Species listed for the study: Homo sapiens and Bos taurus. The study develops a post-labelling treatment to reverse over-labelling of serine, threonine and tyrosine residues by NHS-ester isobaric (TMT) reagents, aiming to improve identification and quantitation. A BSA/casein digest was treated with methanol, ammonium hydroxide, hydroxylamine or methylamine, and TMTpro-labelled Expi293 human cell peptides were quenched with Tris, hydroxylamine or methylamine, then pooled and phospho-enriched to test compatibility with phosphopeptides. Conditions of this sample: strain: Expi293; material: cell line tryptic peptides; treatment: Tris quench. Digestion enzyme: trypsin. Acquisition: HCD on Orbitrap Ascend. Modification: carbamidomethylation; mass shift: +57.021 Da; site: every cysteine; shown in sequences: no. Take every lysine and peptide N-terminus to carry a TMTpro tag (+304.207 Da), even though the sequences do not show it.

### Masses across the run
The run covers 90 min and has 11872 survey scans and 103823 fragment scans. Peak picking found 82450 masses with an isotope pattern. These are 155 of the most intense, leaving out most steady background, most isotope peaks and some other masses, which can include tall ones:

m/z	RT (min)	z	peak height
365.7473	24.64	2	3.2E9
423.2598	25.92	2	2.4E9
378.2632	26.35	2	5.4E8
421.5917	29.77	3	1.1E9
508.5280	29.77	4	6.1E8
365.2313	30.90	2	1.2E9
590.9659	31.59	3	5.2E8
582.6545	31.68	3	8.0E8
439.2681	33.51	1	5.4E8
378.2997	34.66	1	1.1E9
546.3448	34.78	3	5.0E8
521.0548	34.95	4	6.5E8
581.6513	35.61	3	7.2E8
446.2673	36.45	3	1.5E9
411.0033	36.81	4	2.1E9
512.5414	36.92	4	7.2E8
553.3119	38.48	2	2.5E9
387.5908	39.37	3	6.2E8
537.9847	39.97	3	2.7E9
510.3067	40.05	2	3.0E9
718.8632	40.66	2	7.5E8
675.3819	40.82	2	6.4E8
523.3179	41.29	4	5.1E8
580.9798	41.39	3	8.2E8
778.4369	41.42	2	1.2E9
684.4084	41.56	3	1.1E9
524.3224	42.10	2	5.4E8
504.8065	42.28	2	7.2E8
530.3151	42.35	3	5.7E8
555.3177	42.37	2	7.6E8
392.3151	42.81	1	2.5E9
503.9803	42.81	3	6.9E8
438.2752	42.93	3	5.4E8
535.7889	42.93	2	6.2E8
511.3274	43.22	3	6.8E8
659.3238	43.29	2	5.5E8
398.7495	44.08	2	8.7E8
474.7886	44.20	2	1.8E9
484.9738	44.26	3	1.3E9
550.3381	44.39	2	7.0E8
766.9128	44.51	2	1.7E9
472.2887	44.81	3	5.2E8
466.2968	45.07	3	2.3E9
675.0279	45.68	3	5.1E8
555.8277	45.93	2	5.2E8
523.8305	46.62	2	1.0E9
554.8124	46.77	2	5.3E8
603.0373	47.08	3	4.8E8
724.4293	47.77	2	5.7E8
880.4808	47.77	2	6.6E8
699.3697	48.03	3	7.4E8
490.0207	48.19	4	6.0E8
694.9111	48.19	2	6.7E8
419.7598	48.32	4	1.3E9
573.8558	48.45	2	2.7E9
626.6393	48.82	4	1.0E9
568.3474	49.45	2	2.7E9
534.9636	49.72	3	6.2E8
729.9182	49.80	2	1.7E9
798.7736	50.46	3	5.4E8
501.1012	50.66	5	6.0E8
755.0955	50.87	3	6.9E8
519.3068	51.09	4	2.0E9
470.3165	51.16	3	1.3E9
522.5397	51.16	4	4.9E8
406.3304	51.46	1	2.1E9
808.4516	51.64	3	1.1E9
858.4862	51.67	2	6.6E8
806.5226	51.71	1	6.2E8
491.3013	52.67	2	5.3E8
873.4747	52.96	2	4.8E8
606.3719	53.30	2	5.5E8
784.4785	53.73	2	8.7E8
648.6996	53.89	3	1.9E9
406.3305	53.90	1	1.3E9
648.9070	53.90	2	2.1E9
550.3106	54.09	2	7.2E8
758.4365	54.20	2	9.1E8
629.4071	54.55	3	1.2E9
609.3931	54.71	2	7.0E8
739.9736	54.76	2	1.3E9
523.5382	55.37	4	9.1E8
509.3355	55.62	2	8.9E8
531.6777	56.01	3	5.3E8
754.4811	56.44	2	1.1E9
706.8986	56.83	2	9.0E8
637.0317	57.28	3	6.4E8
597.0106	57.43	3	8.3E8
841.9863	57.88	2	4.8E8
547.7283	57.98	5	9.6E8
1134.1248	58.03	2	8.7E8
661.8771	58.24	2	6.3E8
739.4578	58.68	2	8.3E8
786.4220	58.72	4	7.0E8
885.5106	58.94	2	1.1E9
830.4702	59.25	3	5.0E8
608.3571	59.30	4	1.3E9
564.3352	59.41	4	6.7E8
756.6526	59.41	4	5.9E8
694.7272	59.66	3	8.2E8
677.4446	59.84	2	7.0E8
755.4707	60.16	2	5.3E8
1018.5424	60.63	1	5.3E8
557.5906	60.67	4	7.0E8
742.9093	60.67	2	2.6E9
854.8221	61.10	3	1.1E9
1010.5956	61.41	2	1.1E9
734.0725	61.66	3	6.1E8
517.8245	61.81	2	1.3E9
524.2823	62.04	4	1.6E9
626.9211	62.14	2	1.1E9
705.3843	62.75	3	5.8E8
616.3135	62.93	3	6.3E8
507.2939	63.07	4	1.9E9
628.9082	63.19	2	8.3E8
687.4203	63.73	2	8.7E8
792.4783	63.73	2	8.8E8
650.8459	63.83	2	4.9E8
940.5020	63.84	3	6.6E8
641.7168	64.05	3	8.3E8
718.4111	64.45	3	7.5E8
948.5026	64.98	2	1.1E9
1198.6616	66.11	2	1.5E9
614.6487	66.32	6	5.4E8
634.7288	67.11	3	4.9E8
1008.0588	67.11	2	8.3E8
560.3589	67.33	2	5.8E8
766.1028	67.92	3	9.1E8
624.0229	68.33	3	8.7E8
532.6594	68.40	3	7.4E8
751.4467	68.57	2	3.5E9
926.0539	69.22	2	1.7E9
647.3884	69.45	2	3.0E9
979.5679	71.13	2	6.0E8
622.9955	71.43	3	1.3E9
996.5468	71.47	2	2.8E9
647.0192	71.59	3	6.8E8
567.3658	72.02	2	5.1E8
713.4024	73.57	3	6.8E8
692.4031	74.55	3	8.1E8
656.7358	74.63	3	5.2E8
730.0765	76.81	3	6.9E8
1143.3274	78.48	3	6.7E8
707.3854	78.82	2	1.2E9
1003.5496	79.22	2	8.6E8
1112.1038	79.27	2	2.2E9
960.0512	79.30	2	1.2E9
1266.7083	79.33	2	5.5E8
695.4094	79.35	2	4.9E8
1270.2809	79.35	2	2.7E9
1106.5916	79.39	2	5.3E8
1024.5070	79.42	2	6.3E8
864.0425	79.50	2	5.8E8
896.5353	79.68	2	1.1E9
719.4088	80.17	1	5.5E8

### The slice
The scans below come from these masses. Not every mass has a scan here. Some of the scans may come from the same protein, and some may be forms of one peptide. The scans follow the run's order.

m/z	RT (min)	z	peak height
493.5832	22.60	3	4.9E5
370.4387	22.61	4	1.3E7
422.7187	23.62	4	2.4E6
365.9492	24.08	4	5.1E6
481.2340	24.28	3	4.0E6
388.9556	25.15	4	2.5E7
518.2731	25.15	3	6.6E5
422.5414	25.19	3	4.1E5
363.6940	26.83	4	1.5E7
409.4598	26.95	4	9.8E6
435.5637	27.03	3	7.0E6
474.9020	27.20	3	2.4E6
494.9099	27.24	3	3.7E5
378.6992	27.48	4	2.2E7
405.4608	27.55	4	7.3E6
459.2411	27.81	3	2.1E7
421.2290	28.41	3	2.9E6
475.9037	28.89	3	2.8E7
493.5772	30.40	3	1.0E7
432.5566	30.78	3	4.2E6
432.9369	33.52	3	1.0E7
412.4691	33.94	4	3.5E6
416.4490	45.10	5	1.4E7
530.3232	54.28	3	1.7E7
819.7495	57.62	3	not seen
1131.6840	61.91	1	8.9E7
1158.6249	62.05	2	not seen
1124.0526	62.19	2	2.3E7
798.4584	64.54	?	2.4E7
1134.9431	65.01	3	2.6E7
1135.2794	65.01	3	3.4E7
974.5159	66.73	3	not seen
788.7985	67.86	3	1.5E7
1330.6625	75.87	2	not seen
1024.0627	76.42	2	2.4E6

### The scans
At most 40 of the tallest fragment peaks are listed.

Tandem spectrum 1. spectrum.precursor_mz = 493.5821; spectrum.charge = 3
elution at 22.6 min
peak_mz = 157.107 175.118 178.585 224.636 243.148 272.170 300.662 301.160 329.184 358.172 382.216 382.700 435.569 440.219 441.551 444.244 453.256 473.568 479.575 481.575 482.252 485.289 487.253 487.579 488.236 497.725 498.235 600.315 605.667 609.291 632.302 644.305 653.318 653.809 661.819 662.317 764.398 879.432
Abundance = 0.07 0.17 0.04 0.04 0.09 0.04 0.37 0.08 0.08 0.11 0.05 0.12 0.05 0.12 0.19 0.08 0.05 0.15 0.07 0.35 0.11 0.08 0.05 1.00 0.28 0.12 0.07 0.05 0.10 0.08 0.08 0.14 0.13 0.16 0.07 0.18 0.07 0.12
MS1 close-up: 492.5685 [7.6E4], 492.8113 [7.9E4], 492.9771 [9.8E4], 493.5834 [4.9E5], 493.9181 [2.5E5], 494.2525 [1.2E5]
Ranked matches:
1. RGMDDDRGPR - 99%
Peak identities: y1 +R = 175.12; y2 +P = 272.17; y3 +G = 329.18; y4 +R = 485.29; y4++ = 243.15; y5 +D = 600.32; y5++ = 300.66; y6++ +D = 358.17; b4 = 764.40; b4++ = 382.70; b5 +D = 879.43; b5++ = 440.22; b6++ +D = 497.73; y1-H2O = 157.11; b9-NH3++ = 644.31; precursor-H2O+++ = 487.58

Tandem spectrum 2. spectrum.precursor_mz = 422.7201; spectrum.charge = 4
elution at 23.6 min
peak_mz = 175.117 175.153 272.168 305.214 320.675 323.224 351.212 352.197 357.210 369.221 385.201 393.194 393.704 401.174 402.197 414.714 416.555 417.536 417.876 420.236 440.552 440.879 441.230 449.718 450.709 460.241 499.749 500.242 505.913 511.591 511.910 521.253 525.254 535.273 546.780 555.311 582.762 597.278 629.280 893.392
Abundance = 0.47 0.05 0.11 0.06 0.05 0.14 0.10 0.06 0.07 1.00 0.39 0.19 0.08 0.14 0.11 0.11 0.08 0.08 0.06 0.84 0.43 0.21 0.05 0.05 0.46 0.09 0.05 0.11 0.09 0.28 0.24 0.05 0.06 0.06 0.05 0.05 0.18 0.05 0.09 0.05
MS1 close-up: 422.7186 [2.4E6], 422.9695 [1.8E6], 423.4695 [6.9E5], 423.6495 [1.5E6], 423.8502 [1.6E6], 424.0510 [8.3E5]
Ranked matches:
1. DDRVEERDPPR - 99%
Peak identities: y1 +R = 175.12; y2 +P = 272.17; y3 +P = 369.22; y5++ +RD = 320.68; y6++ +E = 385.20; y7++ +E = 449.72; b1 +D = 420.24; b2 +D = 535.27; b5++ +RVE = 460.24; b8+++ +ERD = 440.55; y3-H2O = 351.21; y3-NH3 = 352.20; internal ERD = 401.17; internal DRVE = 500.24; cleaved tag = 305.21

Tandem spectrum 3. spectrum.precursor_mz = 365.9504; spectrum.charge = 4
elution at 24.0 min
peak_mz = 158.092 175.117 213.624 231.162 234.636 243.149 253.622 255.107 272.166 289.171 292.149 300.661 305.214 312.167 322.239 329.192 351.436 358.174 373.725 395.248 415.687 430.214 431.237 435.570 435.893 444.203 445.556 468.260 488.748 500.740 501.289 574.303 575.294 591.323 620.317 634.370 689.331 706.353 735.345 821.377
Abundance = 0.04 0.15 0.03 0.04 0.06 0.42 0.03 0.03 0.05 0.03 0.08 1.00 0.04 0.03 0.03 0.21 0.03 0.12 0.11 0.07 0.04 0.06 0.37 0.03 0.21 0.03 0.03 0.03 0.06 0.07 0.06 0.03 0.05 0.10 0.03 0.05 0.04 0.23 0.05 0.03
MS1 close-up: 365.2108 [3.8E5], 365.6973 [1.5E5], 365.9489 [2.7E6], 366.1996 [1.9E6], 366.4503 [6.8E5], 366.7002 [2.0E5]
Ranked matches:
1. RGLDDDRGPR - 99%
Peak identities: y1 +R = 175.12; y2 +P = 272.17; y3 +G = 329.19; y4++ +R = 243.15; y5++ +D = 300.66; y6++ +D = 358.17; y7++ +D = 415.69; y9++ +GL = 500.74; b1++ +R = 231.16; b4++ +GLD = 373.73; b5++ +D = 431.24; b6++ +D = 488.75; y1-NH3 = 158.09; y3-NH3 = 312.17; y4-NH3 = 468.26; y4-NH3++ = 234.64; y5-NH3++ = 292.15; cleaved tag = 305.21

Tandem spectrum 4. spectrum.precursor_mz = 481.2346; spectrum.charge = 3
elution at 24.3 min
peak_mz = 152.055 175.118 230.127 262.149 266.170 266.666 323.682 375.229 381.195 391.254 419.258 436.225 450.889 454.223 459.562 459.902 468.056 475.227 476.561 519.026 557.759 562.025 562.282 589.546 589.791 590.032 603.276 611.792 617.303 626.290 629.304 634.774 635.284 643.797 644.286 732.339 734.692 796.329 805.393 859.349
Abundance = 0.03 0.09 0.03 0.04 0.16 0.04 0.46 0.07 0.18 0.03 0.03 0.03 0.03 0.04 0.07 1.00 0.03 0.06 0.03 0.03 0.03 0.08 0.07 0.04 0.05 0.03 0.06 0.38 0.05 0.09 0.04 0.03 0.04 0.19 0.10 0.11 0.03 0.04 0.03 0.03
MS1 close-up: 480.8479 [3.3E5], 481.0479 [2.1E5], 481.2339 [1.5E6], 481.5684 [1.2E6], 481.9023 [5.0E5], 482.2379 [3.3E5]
Ranked matches:
1. NM[Oxidation]DDDRLSR - 50%
2. NM[Oxidation]DDDRISR - 50%
Peak identities for the first candidate: y1 +R = 175.12; y2 +S = 262.15; y3 +L = 375.23; y4++ +R = 266.17; y5++ +D = 323.68; y6++ +D = 381.20; b1 +N = 419.26; b4 +M[Oxidation]DD = 796.33; b4-CH4SO = 732.34; a1 = 391.25; precursor-CH4SO+++ = 459.90; precursor-H2O+++ = 475.23

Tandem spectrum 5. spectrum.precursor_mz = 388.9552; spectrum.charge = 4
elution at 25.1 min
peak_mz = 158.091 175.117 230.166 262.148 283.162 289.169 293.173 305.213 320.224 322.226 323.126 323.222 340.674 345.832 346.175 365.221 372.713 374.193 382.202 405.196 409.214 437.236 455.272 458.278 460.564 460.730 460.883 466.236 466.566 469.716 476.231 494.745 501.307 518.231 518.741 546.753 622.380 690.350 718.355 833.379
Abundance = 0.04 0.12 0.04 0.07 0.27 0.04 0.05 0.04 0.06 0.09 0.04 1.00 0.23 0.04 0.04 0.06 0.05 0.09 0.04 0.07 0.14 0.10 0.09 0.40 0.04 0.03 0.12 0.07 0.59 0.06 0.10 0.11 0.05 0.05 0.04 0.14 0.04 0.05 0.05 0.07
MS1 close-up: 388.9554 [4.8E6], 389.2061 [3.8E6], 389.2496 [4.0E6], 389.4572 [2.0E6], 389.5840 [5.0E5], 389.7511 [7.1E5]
Ranked matches:
1. RGPEEDRFSR - 99%
Peak identities: y1 +R = 175.12; y2 +S = 262.15; y3 +F = 409.21; y4++ +R = 283.16; y5++ +D = 340.67; y6++ +E = 405.20; y7++ +E = 469.72; y8+++ +P = 345.83; y9++ +G = 546.75; b4++ = 372.71; b5++ +E = 437.24; b6++ +D = 494.75; b7+++ +R = 382.20; y1-NH3 = 158.09; b2-NH3 = 501.31; cleaved tag = 305.21

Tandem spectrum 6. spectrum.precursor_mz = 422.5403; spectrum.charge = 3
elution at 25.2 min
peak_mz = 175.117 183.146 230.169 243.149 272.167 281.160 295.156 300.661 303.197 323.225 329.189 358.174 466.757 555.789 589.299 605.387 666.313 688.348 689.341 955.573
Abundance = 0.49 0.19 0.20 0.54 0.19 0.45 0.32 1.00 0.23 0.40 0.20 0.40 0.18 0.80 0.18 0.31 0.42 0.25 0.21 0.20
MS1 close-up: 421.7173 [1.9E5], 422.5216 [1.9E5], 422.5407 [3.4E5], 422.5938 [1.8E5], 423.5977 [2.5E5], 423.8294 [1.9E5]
Relative to scan 1, the neutral mass is about 213.13 Da lighter. Shared peaks include scan 1's y1, y2, y3, y4++, y5++ and y6++.
Ranked matches:
1. MDDDRGPR - 99%
Peak identities: y1 +R = 175.12; y2 +P = 272.17; y3 +G = 329.19; y4++ +R = 243.15; y5++ +D = 300.66; y6++ +D = 358.17

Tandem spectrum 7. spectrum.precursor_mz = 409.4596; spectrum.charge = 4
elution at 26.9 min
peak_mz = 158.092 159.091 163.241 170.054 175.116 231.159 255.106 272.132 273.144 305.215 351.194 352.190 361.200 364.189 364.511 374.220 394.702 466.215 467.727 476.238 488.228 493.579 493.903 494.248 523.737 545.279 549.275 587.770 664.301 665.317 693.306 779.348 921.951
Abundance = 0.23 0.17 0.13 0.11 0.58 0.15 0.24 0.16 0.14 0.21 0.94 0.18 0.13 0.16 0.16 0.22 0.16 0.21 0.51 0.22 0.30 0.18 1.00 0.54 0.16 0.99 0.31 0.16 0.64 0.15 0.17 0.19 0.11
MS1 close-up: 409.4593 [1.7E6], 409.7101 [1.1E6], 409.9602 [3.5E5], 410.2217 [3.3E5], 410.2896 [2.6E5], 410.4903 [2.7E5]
Ranked matches:
1. RGADDDRPSWR - 99%
Peak identities: y1 +R = 175.12; y2 +W = 361.20; y4 +PS = 545.28; y4++ = 273.14; y5++ +R = 351.19; y7++ +DD = 466.22; y8++ +D = 523.74; y10++ +GA = 587.77; b1++ +R = 231.16; b6++ = 467.73; b7+++ +R = 364.19; y1-NH3 = 158.09; imm(W) = 159.09; cleaved tag = 305.22

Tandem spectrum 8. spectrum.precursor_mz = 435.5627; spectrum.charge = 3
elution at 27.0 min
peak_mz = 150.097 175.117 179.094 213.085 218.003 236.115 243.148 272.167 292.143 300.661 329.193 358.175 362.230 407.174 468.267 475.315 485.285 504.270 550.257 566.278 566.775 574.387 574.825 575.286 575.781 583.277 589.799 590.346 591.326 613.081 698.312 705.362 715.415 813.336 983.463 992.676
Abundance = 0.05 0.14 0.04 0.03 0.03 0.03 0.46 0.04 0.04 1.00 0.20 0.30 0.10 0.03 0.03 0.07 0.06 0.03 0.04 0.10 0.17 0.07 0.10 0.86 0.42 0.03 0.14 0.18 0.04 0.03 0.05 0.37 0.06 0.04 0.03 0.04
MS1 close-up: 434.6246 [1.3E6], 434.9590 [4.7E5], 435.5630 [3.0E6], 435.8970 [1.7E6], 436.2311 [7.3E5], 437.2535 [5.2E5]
Compared with scan 3, this peptide measures about 156.11 Da lighter. Recurring here: scan 3's y1, y2, y3, y4++, y5++ and y6++.
Ranked matches:
1. GLDDDRGPR - 99%
Peak identities: y1 +R = 175.12; y2 +P = 272.17; y3 +G = 329.19; y4 +R = 485.29; y4++ = 243.15; y5++ +D = 300.66; y6++ +D = 358.18; b1 +G = 362.23; b2 +L = 475.32; b3 +D = 590.35; b4 +D = 705.36; y4-NH3 = 468.27; y5-NH3 = 583.28; y5-NH3++ = 292.14; y6-NH3 = 698.31; y7-NH3 = 813.34; y7-NH3++ = 407.17

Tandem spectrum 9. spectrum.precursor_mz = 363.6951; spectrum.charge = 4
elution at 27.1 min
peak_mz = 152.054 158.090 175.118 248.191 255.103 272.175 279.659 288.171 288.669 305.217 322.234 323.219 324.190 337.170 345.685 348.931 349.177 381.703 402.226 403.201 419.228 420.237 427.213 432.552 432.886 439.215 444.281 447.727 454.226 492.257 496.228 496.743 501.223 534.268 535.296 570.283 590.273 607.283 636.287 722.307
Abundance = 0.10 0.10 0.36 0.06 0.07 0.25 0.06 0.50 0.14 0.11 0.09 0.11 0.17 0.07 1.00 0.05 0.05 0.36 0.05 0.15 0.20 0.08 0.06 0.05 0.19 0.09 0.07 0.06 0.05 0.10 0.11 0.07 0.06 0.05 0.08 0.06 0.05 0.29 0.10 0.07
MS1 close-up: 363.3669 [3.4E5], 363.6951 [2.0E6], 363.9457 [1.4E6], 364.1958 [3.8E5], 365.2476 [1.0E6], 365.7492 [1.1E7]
Ranked matches:
1. RADDDRFPR - 99%
Peak identities: y1 +R = 175.12; y4++ +RFP = 288.17; y5++ +D = 345.69; y6++ +D = 403.20; y8++ +AD = 496.23; b3++ +RAD = 324.19; b4++ +D = 381.70; b5++ +D = 439.22; y1-NH3 = 158.09; y4-NH3++ = 279.66; y5-NH3++ = 337.17

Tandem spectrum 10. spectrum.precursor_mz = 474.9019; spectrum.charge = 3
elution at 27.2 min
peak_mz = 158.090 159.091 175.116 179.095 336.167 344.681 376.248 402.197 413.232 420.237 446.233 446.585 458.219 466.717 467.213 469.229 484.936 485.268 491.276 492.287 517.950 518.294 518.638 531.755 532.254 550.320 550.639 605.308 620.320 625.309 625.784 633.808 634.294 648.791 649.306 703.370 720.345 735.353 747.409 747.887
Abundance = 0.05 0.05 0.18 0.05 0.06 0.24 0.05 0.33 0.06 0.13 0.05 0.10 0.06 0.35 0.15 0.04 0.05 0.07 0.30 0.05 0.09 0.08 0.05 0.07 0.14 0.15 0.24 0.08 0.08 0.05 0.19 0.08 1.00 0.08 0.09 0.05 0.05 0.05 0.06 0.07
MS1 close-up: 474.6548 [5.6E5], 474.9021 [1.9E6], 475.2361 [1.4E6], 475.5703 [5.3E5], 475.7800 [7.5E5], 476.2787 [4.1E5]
Ranked matches:
1. ADEDRGNWR - 99%
Peak identities: y1 +R = 175.12; y4 +GNW = 532.25; y5++ +R = 344.68; y6++ +D = 402.20; y7++ +E = 466.72; b1 +A = 376.25; b2 +D = 491.28; b3 +E = 620.32; b4 +D = 735.35; b5++ +R = 446.23; b7++ +GN = 531.76; y1-NH3 = 158.09; y3-NH3 = 458.22; y5-NH3++ = 336.17; precursor-NH3+++ = 469.23; imm(W) = 159.09

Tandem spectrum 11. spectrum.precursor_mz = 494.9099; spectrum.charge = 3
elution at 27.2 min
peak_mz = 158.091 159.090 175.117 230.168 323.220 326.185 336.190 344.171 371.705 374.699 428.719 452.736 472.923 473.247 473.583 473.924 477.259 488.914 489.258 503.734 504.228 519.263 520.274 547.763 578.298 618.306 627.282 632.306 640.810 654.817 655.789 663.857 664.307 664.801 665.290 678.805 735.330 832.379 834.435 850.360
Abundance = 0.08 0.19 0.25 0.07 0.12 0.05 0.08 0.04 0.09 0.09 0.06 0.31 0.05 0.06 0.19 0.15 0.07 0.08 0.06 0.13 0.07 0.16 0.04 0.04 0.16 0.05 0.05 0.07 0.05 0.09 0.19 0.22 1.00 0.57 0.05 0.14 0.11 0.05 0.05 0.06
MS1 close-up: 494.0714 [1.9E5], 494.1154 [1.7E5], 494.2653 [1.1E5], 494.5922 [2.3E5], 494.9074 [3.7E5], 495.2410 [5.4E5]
Ranked matches:
1. GDRDSEGTWR - 99%
Peak identities: y1 +R = 175.12; y4 +GTW = 519.26; y6 +SE = 735.33; y7 +D = 850.36; y8++ +R = 503.73; b2 +GD = 477.26; b4++ +RD = 374.70; y1-NH3 = 158.09; y2-NH3 = 344.17; imm(W) = 159.09

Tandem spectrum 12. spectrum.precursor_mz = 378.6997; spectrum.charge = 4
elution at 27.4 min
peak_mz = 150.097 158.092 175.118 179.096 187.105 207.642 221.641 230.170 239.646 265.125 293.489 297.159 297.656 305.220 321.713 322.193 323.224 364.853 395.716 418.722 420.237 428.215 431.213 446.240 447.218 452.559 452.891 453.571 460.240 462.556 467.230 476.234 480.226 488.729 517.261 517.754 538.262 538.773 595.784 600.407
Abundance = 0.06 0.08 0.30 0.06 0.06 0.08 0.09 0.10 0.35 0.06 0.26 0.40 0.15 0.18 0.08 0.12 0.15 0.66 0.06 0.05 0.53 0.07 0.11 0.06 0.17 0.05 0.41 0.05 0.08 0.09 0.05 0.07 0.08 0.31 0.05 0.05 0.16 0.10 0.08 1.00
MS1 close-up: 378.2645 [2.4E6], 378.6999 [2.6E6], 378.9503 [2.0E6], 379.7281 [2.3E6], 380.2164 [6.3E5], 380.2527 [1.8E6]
Ranked matches:
1. DVDREDRFR - 99%
Peak identities: y1 +R = 175.12; y3++ +RF = 239.65; y4++ +D = 297.16; y6+++ +RE = 293.49; y8+++ +VD = 364.85; b1 +D = 420.24; b4++ +VDR = 395.72; b5++ +E = 460.24; b6++ +D = 517.75; y1-NH3 = 158.09; y6-NH3++ = 431.21; y7-NH3++ = 488.73; y8-NH3++ = 538.26

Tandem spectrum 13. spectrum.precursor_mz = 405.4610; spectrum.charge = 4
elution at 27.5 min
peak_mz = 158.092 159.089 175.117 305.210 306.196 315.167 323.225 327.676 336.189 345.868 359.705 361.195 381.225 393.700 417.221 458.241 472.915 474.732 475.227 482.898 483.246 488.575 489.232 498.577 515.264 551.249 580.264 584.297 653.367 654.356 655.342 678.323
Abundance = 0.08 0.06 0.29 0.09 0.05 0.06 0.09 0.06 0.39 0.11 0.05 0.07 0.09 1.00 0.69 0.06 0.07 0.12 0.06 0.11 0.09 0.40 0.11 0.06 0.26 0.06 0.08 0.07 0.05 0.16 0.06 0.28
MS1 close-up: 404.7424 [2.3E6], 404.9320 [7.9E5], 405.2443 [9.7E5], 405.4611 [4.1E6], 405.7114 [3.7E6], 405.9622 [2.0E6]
Ranked matches:
1. RGAEDDRGPWR - 99%
Peak identities: y1 +R = 175.12; y2 +W = 361.20; y3 +P = 458.24; y4 +G = 515.26; y5++ +R = 336.19; y6++ +D = 393.70; y9++ +AED = 551.25; b4++ = 359.71; b5++ +D = 417.22; b6++ +D = 474.73; y1-NH3 = 158.09; y5-NH3++ = 327.68; imm(W) = 159.09; cleaved tag = 305.21

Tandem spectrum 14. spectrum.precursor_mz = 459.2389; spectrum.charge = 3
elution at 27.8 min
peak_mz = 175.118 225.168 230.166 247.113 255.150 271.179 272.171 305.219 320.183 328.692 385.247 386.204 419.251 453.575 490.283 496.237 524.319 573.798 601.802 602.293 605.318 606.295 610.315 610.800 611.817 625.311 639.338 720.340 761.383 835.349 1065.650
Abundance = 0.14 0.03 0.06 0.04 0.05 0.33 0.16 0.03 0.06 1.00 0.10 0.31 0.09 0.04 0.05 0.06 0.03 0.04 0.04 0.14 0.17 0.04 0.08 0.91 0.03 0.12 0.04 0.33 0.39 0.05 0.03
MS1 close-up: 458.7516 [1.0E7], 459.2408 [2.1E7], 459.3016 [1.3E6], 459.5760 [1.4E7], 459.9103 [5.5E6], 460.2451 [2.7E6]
Ranked matches:
1. NADDDRIPR - 90%
Peak identities: y1 +R = 175.12; y2 +P = 272.17; y3 +I = 385.25; y4++ +R = 271.18; y5++ +D = 328.69; y6++ +D = 386.20; b1 +N = 419.25; b2 +A = 490.28; b3 +D = 605.32; b4 +D = 720.34; b6++ +DR = 496.24; y4-NH3 = 524.32; y5-NH3++ = 320.18

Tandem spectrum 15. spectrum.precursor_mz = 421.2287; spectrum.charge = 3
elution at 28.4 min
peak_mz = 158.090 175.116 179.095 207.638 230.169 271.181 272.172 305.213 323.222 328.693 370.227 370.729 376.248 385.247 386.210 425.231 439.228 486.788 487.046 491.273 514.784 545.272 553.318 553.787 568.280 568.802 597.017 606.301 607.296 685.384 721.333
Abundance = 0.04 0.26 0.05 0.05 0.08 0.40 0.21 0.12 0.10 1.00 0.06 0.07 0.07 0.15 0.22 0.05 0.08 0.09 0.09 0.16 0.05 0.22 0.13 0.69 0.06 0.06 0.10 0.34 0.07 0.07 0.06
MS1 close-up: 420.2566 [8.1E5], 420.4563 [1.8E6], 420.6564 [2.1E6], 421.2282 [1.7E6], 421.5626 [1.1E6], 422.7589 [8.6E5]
Against scan 14, this peptide measures about 114.03 Da lighter. The peaks in common include scan 14's y1, y2, y3, y4++, y5++ and y6++. Shifted by that mass, divided by the ion's charge: that scan's b2 to 376.25 (b1 here), b4 to 606.30 (b3 here), b6++ to 439.23 (b5++ here).
Ranked matches:
1. ADDDRIPR - 99%
Peak identities: y1 +R = 175.12; y2 +P = 272.17; y3 +I = 385.25; y4++ +R = 271.18; y5++ +D = 328.69; y6++ +D = 386.21; b1 +A = 376.25; b2 +D = 491.27; b3 +D = 606.30; b4 +D = 721.33; b5++ +R = 439.23; y1-NH3 = 158.09; cleaved tag = 305.21

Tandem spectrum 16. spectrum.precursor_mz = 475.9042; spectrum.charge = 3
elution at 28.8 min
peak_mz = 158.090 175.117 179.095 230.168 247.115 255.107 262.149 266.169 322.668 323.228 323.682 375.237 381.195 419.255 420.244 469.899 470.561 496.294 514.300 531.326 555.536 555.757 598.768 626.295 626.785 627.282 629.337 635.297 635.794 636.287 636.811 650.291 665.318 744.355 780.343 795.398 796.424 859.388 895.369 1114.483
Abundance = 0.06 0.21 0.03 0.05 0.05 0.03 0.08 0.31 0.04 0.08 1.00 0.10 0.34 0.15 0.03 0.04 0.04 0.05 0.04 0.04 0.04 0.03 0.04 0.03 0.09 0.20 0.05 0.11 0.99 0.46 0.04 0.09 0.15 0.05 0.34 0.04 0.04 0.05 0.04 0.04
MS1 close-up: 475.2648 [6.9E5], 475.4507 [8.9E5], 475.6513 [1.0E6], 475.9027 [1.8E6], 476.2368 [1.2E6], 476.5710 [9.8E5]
Ranked matches:
1. NMDDDRLSR - 50%
2. NMDDDRISR - 50%
Peak identities for the first candidate: y1 +R = 175.12; y2 +S = 262.15; y4 +RL = 531.33; y4++ = 266.17; y5++ +D = 323.68; y6++ +D = 381.20; b1 +N = 419.26; b3 +MD = 665.32; b4 +D = 780.34; b5 +D = 895.37; b8++ +RLS = 626.30; y1-NH3 = 158.09; y4-NH3 = 514.30; y6-NH3 = 744.36; y7-NH3 = 859.39; precursor-H2O+++ = 469.90

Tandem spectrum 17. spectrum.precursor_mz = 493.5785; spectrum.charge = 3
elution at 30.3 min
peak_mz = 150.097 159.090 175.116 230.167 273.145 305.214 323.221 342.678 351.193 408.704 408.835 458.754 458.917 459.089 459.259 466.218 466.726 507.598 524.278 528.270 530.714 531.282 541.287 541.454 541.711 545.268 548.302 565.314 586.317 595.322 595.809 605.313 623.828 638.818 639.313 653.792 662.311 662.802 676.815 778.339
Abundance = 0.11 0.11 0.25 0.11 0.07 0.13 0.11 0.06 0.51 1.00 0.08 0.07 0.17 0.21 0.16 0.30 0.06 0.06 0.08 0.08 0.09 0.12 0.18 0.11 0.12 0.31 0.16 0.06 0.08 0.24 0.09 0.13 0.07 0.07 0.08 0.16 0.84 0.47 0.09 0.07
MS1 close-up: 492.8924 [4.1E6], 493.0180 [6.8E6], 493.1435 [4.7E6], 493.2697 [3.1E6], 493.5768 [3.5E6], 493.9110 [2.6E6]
Compared with scan 7, this peptide measures about 156.10 Da lighter. Shared peaks include that scan's y1, y4, y4++, y5++ and y7++.
Ranked matches:
1. GADDDRPSWR - 99%
Peak identities: y1 +R = 175.12; y4 +PSW = 545.27; y4++ = 273.15; y5++ +R = 351.19; y6++ +D = 408.70; y7++ +D = 466.22; b3 +GAD = 548.30; b5 +DD = 778.34; y5-NH3++ = 342.68; imm(W) = 159.09; cleaved tag = 305.21

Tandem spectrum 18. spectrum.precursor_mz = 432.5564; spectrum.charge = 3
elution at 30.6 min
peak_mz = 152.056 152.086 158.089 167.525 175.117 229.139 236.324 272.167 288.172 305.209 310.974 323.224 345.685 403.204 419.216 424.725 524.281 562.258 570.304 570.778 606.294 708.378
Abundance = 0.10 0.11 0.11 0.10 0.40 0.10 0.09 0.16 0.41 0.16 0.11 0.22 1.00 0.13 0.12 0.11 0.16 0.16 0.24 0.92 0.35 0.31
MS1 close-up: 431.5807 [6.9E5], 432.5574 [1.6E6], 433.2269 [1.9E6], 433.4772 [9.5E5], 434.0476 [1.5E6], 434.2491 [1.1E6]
Against scan 9, the neutral mass is about 156.10 Da lighter. The peaks in common include that scan's y1, y4++, y5++ and y6++.
Ranked matches:
1. ADDDRFPR - 99%
Peak identities: y1 +R = 175.12; y2 +P = 272.17; y4++ +RF = 288.17; y5++ +D = 345.69; y6++ +D = 403.20; b3 +ADD = 606.29; y1-NH3 = 158.09; cleaved tag = 305.21

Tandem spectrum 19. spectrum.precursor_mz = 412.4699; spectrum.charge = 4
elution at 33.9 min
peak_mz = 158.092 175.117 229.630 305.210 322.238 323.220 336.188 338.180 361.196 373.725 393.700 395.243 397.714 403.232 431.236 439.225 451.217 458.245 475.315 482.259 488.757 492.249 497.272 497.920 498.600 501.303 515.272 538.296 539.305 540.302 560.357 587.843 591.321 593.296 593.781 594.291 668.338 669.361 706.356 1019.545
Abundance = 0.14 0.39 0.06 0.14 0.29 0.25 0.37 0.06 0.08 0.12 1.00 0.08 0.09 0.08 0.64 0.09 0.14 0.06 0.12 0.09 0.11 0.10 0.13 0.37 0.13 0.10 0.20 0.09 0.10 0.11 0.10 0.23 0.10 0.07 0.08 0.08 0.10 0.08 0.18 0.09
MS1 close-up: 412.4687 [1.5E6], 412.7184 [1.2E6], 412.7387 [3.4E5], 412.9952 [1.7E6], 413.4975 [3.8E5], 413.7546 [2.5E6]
Ranked matches:
1. RGLDDDRGPWR - 99%
Peak identities: y1 +R = 175.12; y2 +W = 361.20; y3 +P = 458.25; y3++ = 229.63; y4 +G = 515.27; y5++ +R = 336.19; y6++ +D = 393.70; y7++ +D = 451.22; y10++ +GLD = 593.78; b4++ = 373.73; b5++ +D = 431.24; b6++ +D = 488.76; y1-NH3 = 158.09; b2-NH3 = 501.30; cleaved tag = 305.21

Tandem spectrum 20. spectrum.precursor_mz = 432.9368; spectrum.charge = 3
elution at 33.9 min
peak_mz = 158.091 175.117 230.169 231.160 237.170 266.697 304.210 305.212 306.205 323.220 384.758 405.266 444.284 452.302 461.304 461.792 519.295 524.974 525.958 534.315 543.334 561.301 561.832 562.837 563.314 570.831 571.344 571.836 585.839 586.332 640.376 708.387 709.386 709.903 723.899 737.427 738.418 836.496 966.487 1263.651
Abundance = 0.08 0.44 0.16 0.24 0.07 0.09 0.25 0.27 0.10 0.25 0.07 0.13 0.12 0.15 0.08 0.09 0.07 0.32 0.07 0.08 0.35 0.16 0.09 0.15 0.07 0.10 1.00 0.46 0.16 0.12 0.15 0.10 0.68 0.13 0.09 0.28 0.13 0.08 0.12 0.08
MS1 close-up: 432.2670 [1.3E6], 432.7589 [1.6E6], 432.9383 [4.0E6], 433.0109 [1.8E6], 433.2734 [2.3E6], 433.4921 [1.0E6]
Ranked matches:
1. RVPPPALSR - 99%
Peak identities: y1 +R = 175.12; y6 = 640.38; y7 +P = 737.43; y8 +V = 836.50; b1++ +R = 231.16; b6++ = 461.79; y1-NH3 = 158.09; internal PPPALS = 563.31; cleaved tag = 305.21

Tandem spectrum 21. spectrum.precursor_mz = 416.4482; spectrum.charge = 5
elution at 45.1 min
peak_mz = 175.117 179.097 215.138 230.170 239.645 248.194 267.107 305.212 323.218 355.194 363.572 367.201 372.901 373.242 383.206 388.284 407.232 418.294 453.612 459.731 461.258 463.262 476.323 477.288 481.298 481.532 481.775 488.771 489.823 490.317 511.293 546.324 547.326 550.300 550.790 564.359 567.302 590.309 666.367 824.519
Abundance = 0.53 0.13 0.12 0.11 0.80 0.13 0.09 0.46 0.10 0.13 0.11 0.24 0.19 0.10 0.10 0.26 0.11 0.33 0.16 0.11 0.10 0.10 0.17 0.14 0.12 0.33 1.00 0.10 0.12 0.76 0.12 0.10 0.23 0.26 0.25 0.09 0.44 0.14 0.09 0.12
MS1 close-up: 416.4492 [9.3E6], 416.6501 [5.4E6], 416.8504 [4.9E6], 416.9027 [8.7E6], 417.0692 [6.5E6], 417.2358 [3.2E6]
Ranked matches:
1. LEKHELIEFRR - 95%
Peak identities: y1 +R = 175.12; y3++ +FR = 239.65; y8++ = 550.30; y8+++ = 367.20; b1 +L = 418.29; b3++ +EK = 490.32; b4+++ +H = 372.90; b6+++ +EL = 453.61; y3-NH3 = 461.26; internal HE = 267.11; cleaved tag = 305.21

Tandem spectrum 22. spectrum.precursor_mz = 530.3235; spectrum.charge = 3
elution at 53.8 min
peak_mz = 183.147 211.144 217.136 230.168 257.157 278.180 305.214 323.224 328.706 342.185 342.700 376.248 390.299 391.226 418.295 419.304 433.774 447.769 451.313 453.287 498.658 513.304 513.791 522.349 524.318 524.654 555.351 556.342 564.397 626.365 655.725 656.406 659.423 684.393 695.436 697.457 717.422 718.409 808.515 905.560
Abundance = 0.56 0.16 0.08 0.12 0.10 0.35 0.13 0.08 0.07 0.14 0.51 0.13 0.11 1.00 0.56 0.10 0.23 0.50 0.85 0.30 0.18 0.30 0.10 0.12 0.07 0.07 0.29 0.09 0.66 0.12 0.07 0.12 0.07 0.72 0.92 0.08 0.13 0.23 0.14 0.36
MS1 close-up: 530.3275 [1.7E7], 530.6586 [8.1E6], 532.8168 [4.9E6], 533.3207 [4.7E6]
Ranked matches:
1. IHEPIMLK - 99%
Peak identities: y1 +K = 451.31; y2 +L = 564.40; y3 +M = 695.44; y4 +I = 808.52; y5 +P = 905.56; y5++ = 453.29; b1 +I = 418.30; b2 +H = 555.35; b2++ = 278.18; b3 +E = 684.39; b3++ = 342.70; b4++ +P = 391.23; b5++ +I = 447.77; a1 = 390.30; a3 = 656.41; precursor-H2O+++ = 524.32; precursor-NH3+++ = 524.65

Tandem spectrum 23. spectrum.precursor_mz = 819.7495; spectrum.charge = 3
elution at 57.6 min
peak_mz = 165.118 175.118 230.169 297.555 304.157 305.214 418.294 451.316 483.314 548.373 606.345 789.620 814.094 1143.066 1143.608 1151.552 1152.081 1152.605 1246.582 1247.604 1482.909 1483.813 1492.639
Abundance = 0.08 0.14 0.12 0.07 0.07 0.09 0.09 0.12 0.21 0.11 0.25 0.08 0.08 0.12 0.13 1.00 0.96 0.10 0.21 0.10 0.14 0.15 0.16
Ranked matches:
1. IKDMDLWEQQEEER - 90%
Peak identities: y1 +R = 175.12; y2 +E = 304.16; y9 = 1246.58; y11 +MD = 1492.64; b1 +I = 418.29; b3++ +KD = 483.31; b5++ +MD = 606.35; cleaved tag = 305.21

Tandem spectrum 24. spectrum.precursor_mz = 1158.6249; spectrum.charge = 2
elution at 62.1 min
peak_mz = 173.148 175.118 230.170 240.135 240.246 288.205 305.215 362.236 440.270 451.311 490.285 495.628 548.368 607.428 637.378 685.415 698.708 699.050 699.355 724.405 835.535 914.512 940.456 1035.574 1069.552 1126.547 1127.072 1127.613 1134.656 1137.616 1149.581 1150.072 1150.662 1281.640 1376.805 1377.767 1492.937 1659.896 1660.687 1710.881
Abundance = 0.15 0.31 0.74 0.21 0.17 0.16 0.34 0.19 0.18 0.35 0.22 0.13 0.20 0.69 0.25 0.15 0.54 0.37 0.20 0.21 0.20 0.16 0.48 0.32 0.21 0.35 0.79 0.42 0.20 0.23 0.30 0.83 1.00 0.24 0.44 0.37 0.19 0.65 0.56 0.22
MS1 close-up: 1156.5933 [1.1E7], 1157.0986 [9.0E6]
Ranked matches:
1. GQFSTDELVAEVEKR - 99%
Peak identities: y1 +R = 175.12; y2 +K = 607.43; y4 +VE = 835.54; y9 = 1376.81; b1 +G = 362.24; b2 +Q = 490.29; b4 +FS = 724.41; b6 +TD = 940.46; b9 +ELV = 1281.64; cleaved tag = 305.22

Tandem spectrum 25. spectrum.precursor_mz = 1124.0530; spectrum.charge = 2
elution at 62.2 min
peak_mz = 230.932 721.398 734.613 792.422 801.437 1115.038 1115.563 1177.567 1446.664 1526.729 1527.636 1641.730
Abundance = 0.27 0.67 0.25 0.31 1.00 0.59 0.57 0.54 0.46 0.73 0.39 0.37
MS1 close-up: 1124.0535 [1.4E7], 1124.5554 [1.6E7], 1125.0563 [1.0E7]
Ranked matches:
1. TSIDAYDNFDNISLAQR - 60%
Peak identities: y13 = 1526.73; y14 +D = 1641.73; b4 = 721.40; b10 = 1446.66; precursor-H2O++ = 1115.04; precursor-NH3++ = 1115.56

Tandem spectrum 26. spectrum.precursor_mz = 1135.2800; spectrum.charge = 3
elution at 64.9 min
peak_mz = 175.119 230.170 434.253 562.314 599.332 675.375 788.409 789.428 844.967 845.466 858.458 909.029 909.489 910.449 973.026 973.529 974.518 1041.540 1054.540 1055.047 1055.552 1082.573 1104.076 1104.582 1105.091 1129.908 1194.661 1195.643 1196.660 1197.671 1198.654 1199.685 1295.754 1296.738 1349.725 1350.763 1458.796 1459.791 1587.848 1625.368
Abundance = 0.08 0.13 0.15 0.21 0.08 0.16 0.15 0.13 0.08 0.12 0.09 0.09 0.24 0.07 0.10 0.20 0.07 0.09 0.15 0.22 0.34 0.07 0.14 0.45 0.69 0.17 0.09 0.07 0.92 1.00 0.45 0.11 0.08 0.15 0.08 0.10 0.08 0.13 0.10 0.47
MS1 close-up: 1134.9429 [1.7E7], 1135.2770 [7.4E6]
Ranked matches:
1. EQPEKEPELQQYVPQLQNNTILR selected as M+1 - 15%
2. EQPEKEPELQQYVPQLQ[Deamidated]NNTILR - 15%
3. EQPEKEPELQQYVPQLQNN[Deamidated]TILR - 15%
4. EQPEKEPELQQYVPQ[Deamidated]LQNNTILR - 10%
Peak identities for the first candidate: y1 +R = 175.12; y10 = 1196.66; y11 +V = 1295.75; y12 +Y = 1458.80; b1 +E = 434.25; b2 +Q = 562.31; b4 +PE = 788.41; b6++ +KE = 675.38; b9++ +PEL = 844.97; b11++ +QQ = 973.03; b13++ +YV = 1104.08; b9++ iso1 = 845.47; b11++ iso1 = 973.53; b13++ iso1 = 1104.58; b13++ iso2 = 1105.09; y10 iso1 = 1197.67; y12 iso1 = 1459.79

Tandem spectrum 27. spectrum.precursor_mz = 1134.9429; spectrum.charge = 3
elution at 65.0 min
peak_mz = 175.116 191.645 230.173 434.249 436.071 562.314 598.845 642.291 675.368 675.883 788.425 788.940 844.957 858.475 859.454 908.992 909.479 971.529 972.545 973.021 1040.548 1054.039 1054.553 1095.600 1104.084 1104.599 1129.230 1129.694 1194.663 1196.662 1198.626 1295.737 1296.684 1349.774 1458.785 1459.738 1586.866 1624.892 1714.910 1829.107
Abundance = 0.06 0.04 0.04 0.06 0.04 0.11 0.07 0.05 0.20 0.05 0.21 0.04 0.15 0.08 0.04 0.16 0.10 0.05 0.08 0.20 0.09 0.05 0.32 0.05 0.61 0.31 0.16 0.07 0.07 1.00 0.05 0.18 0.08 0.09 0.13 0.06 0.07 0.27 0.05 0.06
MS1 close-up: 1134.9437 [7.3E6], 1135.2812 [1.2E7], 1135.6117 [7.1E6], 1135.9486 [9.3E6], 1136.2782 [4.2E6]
Ranked matches:
1. EQPEKEPELQQYVPQLQNNTILR - 99%
Peak identities: y1 +R = 175.12; y7 = 858.48; y10 +PQL = 1196.66; y10++ = 598.85; y11 +V = 1295.74; y12 +Y = 1458.79; y13 +Q = 1586.87; y14 +Q = 1714.91; b1 +E = 434.25; b2 +Q = 562.31; b4 +PE = 788.43; b6 +KE = 1349.77; b6++ = 675.37; b9++ +PEL = 844.96; b10++ +Q = 908.99; b11++ +Q = 973.02; b12++ +Y = 1054.55; b13++ +V = 1104.08; b13-NH3++ = 1095.60

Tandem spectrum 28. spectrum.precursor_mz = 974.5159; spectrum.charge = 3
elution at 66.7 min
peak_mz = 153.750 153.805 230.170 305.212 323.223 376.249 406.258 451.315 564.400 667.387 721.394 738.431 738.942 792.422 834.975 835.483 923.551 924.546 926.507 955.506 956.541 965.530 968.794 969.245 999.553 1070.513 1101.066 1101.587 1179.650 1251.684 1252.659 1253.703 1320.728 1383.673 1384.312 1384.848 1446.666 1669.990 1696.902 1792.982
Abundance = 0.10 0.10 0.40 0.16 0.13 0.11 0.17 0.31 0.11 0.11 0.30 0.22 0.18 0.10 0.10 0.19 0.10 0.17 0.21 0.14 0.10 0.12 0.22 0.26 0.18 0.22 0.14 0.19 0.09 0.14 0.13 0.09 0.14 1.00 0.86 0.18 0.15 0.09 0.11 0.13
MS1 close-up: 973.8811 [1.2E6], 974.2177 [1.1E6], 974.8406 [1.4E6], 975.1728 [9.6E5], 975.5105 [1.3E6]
Ranked matches:
1. TSIDAYDNFDNISLAQRLEK - 90%
Peak identities: y1 +K = 451.32; y10++ = 738.43; y13++ +NFD = 926.51; y16++ +AYD = 1101.07; b1 +T = 406.26; b4 +SID = 721.39; b5 +A = 792.42; b6 +Y = 955.51; b7 +D = 1070.51; b10 +NFD = 1446.67; cleaved tag = 305.21

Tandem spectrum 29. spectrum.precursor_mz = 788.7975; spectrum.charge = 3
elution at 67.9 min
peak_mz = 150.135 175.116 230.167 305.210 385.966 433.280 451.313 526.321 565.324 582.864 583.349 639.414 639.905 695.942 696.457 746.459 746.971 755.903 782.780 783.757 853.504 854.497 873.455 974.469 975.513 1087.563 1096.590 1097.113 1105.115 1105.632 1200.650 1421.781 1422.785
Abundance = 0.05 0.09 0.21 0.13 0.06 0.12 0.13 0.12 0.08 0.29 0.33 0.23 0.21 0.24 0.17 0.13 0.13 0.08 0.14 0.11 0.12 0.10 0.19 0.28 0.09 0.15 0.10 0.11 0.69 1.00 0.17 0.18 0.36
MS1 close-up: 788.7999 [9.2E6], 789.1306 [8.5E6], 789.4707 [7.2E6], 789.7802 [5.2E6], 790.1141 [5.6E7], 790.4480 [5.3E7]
Ranked matches:
1. QKWLLLTGISAQQNR - 90%
Peak identities: y1 +R = 175.12; y8 = 873.46; y9 +T = 974.47; y10 +L = 1087.56; y11 +L = 1200.65; b2++ +QK = 433.28; b3++ +W = 526.32; b4++ +L = 582.86; b5++ +L = 639.41; b6++ +L = 695.94; b7++ +T = 746.46; precursor-H2O+++ = 782.78; cleaved tag = 305.21

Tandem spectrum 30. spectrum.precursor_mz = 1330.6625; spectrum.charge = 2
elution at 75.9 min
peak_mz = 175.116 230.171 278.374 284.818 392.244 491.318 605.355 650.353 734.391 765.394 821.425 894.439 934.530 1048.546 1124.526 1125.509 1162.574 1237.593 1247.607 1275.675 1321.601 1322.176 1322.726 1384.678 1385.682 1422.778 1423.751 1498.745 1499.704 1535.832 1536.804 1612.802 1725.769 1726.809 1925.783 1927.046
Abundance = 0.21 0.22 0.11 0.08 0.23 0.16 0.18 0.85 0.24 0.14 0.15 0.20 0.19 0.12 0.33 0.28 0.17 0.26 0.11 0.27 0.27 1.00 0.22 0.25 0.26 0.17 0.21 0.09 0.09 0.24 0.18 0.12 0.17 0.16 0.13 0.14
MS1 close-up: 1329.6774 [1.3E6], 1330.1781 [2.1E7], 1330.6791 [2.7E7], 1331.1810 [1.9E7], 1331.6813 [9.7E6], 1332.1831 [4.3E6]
Ranked matches:
1. SVNESLNNLFITEEDYQALR selected as M+1 - 45%
Peak identities: y1 +R = 175.12; y5 = 650.35; y6 +D = 765.39; y7 +E = 894.44; y9 +TE = 1124.53; y10 +I = 1237.59; y11 +F = 1384.68; b1 +S = 392.24; b2 +V = 491.32; b3 +N = 605.36; b4 +E = 734.39; b5 +S = 821.43; b6 +L = 934.53; b7 +N = 1048.55; b9 +NL = 1275.68; b10 +F = 1422.78; b11 +I = 1535.83; y11 iso1 = 1385.68

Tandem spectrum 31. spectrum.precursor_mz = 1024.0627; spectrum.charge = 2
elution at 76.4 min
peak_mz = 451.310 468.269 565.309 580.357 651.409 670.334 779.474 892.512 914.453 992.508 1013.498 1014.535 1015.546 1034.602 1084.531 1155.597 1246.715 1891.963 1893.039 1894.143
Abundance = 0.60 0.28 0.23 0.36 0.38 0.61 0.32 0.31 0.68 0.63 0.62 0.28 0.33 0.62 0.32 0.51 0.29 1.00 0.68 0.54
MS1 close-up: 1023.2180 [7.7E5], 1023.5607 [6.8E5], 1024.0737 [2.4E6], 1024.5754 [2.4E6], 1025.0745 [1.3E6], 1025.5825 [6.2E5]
Ranked matches:
1. YSDMIVAAIQAEK - 99%
Peak identities: y1 +K = 451.31; y2 +E = 580.36; y3 +A = 651.41; y7 = 1034.60; b1 +Y = 468.27; b3 +SD = 670.33; b5 +MI = 914.45; b8 +VAA = 1155.60; precursor-NH3++ = 1015.55

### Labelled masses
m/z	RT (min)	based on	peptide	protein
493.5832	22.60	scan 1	RGMDDDRGPR	EIF3A
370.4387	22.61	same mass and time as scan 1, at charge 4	RGMDDDRGPR	EIF3A
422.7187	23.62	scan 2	DDRVEERDPPR	EIF3A
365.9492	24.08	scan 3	RGLDDDRGPR	EIF3A
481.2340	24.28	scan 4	NM[Oxidation]DDDRLSR (I or L uncertain)	EIF3A
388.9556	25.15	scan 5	RGPEEDRFSR	EIF3A
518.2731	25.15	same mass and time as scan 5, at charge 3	RGPEEDRFSR	EIF3A
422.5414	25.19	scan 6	MDDDRGPR	EIF3A
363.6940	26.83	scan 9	RADDDRFPR	EIF3A
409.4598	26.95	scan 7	RGADDDRPSWR	EIF3A
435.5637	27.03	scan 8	GLDDDRGPR	EIF3A
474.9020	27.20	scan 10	ADEDRGNWR	EIF3A
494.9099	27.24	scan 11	GDRDSEGTWR	EIF3A
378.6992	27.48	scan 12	DVDREDRFR	EIF3A
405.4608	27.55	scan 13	RGAEDDRGPWR	EIF3A
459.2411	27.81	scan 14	NADDDRIPR	EIF3A
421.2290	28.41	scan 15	ADDDRIPR	EIF3A
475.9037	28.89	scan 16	NMDDDRLSR (I or L uncertain)	EIF3A
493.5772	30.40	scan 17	GADDDRPSWR	EIF3A
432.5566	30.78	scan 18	ADDDRFPR	EIF3A
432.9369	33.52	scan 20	RVPPPALSR	EIF3A
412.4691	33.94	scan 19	RGLDDDRGPWR	EIF3A
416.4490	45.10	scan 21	LEKHELIEFRR	CLTC
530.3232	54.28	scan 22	IHEPIMLK	EIF3A
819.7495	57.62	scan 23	IKDMDLWEQQEEER	EIF3A
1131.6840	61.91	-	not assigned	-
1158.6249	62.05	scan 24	GQFSTDELVAEVEKR	CLTC (or a close relative)
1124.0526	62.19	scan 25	TSIDAYDNFDNISLAQR (uncertain)	CLTC, if the peptide is right
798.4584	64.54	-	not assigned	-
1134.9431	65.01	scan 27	EQPEKEPELQQYVPQLQNNTILR	EIF3A
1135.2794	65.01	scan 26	EQPEKEPELQQYVPQLQNNTILR selected as M+1 (only a guess)	EIF3A, if the peptide is right
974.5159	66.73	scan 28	TSIDAYDNFDNISLAQRLEK	CLTC
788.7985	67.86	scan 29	QKWLLLTGISAQQNR	CLTC
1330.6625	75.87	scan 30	SVNESLNNLFITEEDYQALR selected as M+1 (only a guess)	CLTC, if the peptide is right
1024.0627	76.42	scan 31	YSDMIVAAIQAEK	H1-0

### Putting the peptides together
- Scans 1, 2, 3, 4, 5, 6, 7, 8, 9, 10, 11, 12, 13, 14, 15, 16, 17, 18, 19, 20, 22, 23 and 27: 22 peptides of Eukaryotic translation initiation factor 3 subunit A (EIF3A, Q14152). These scans cover residues 46-53, 416-438, 719-732, 891-900, 960-990, 1002-1010, 1071-1080, 1111-1159, 1232-1240 and 1318-1337 of its 1382 residues. Scan 26 may belong here too.
- Scans 21, 24, 28 and 29: 4 peptides of Clathrin heavy chain 1 (CLTC, Q00610). These scans cover residues 162-176, 838-852 and 1482-1509 of its 1675 residues. 1 of the peptides could also come from a close relative. Scans 25 and 30 may belong here too.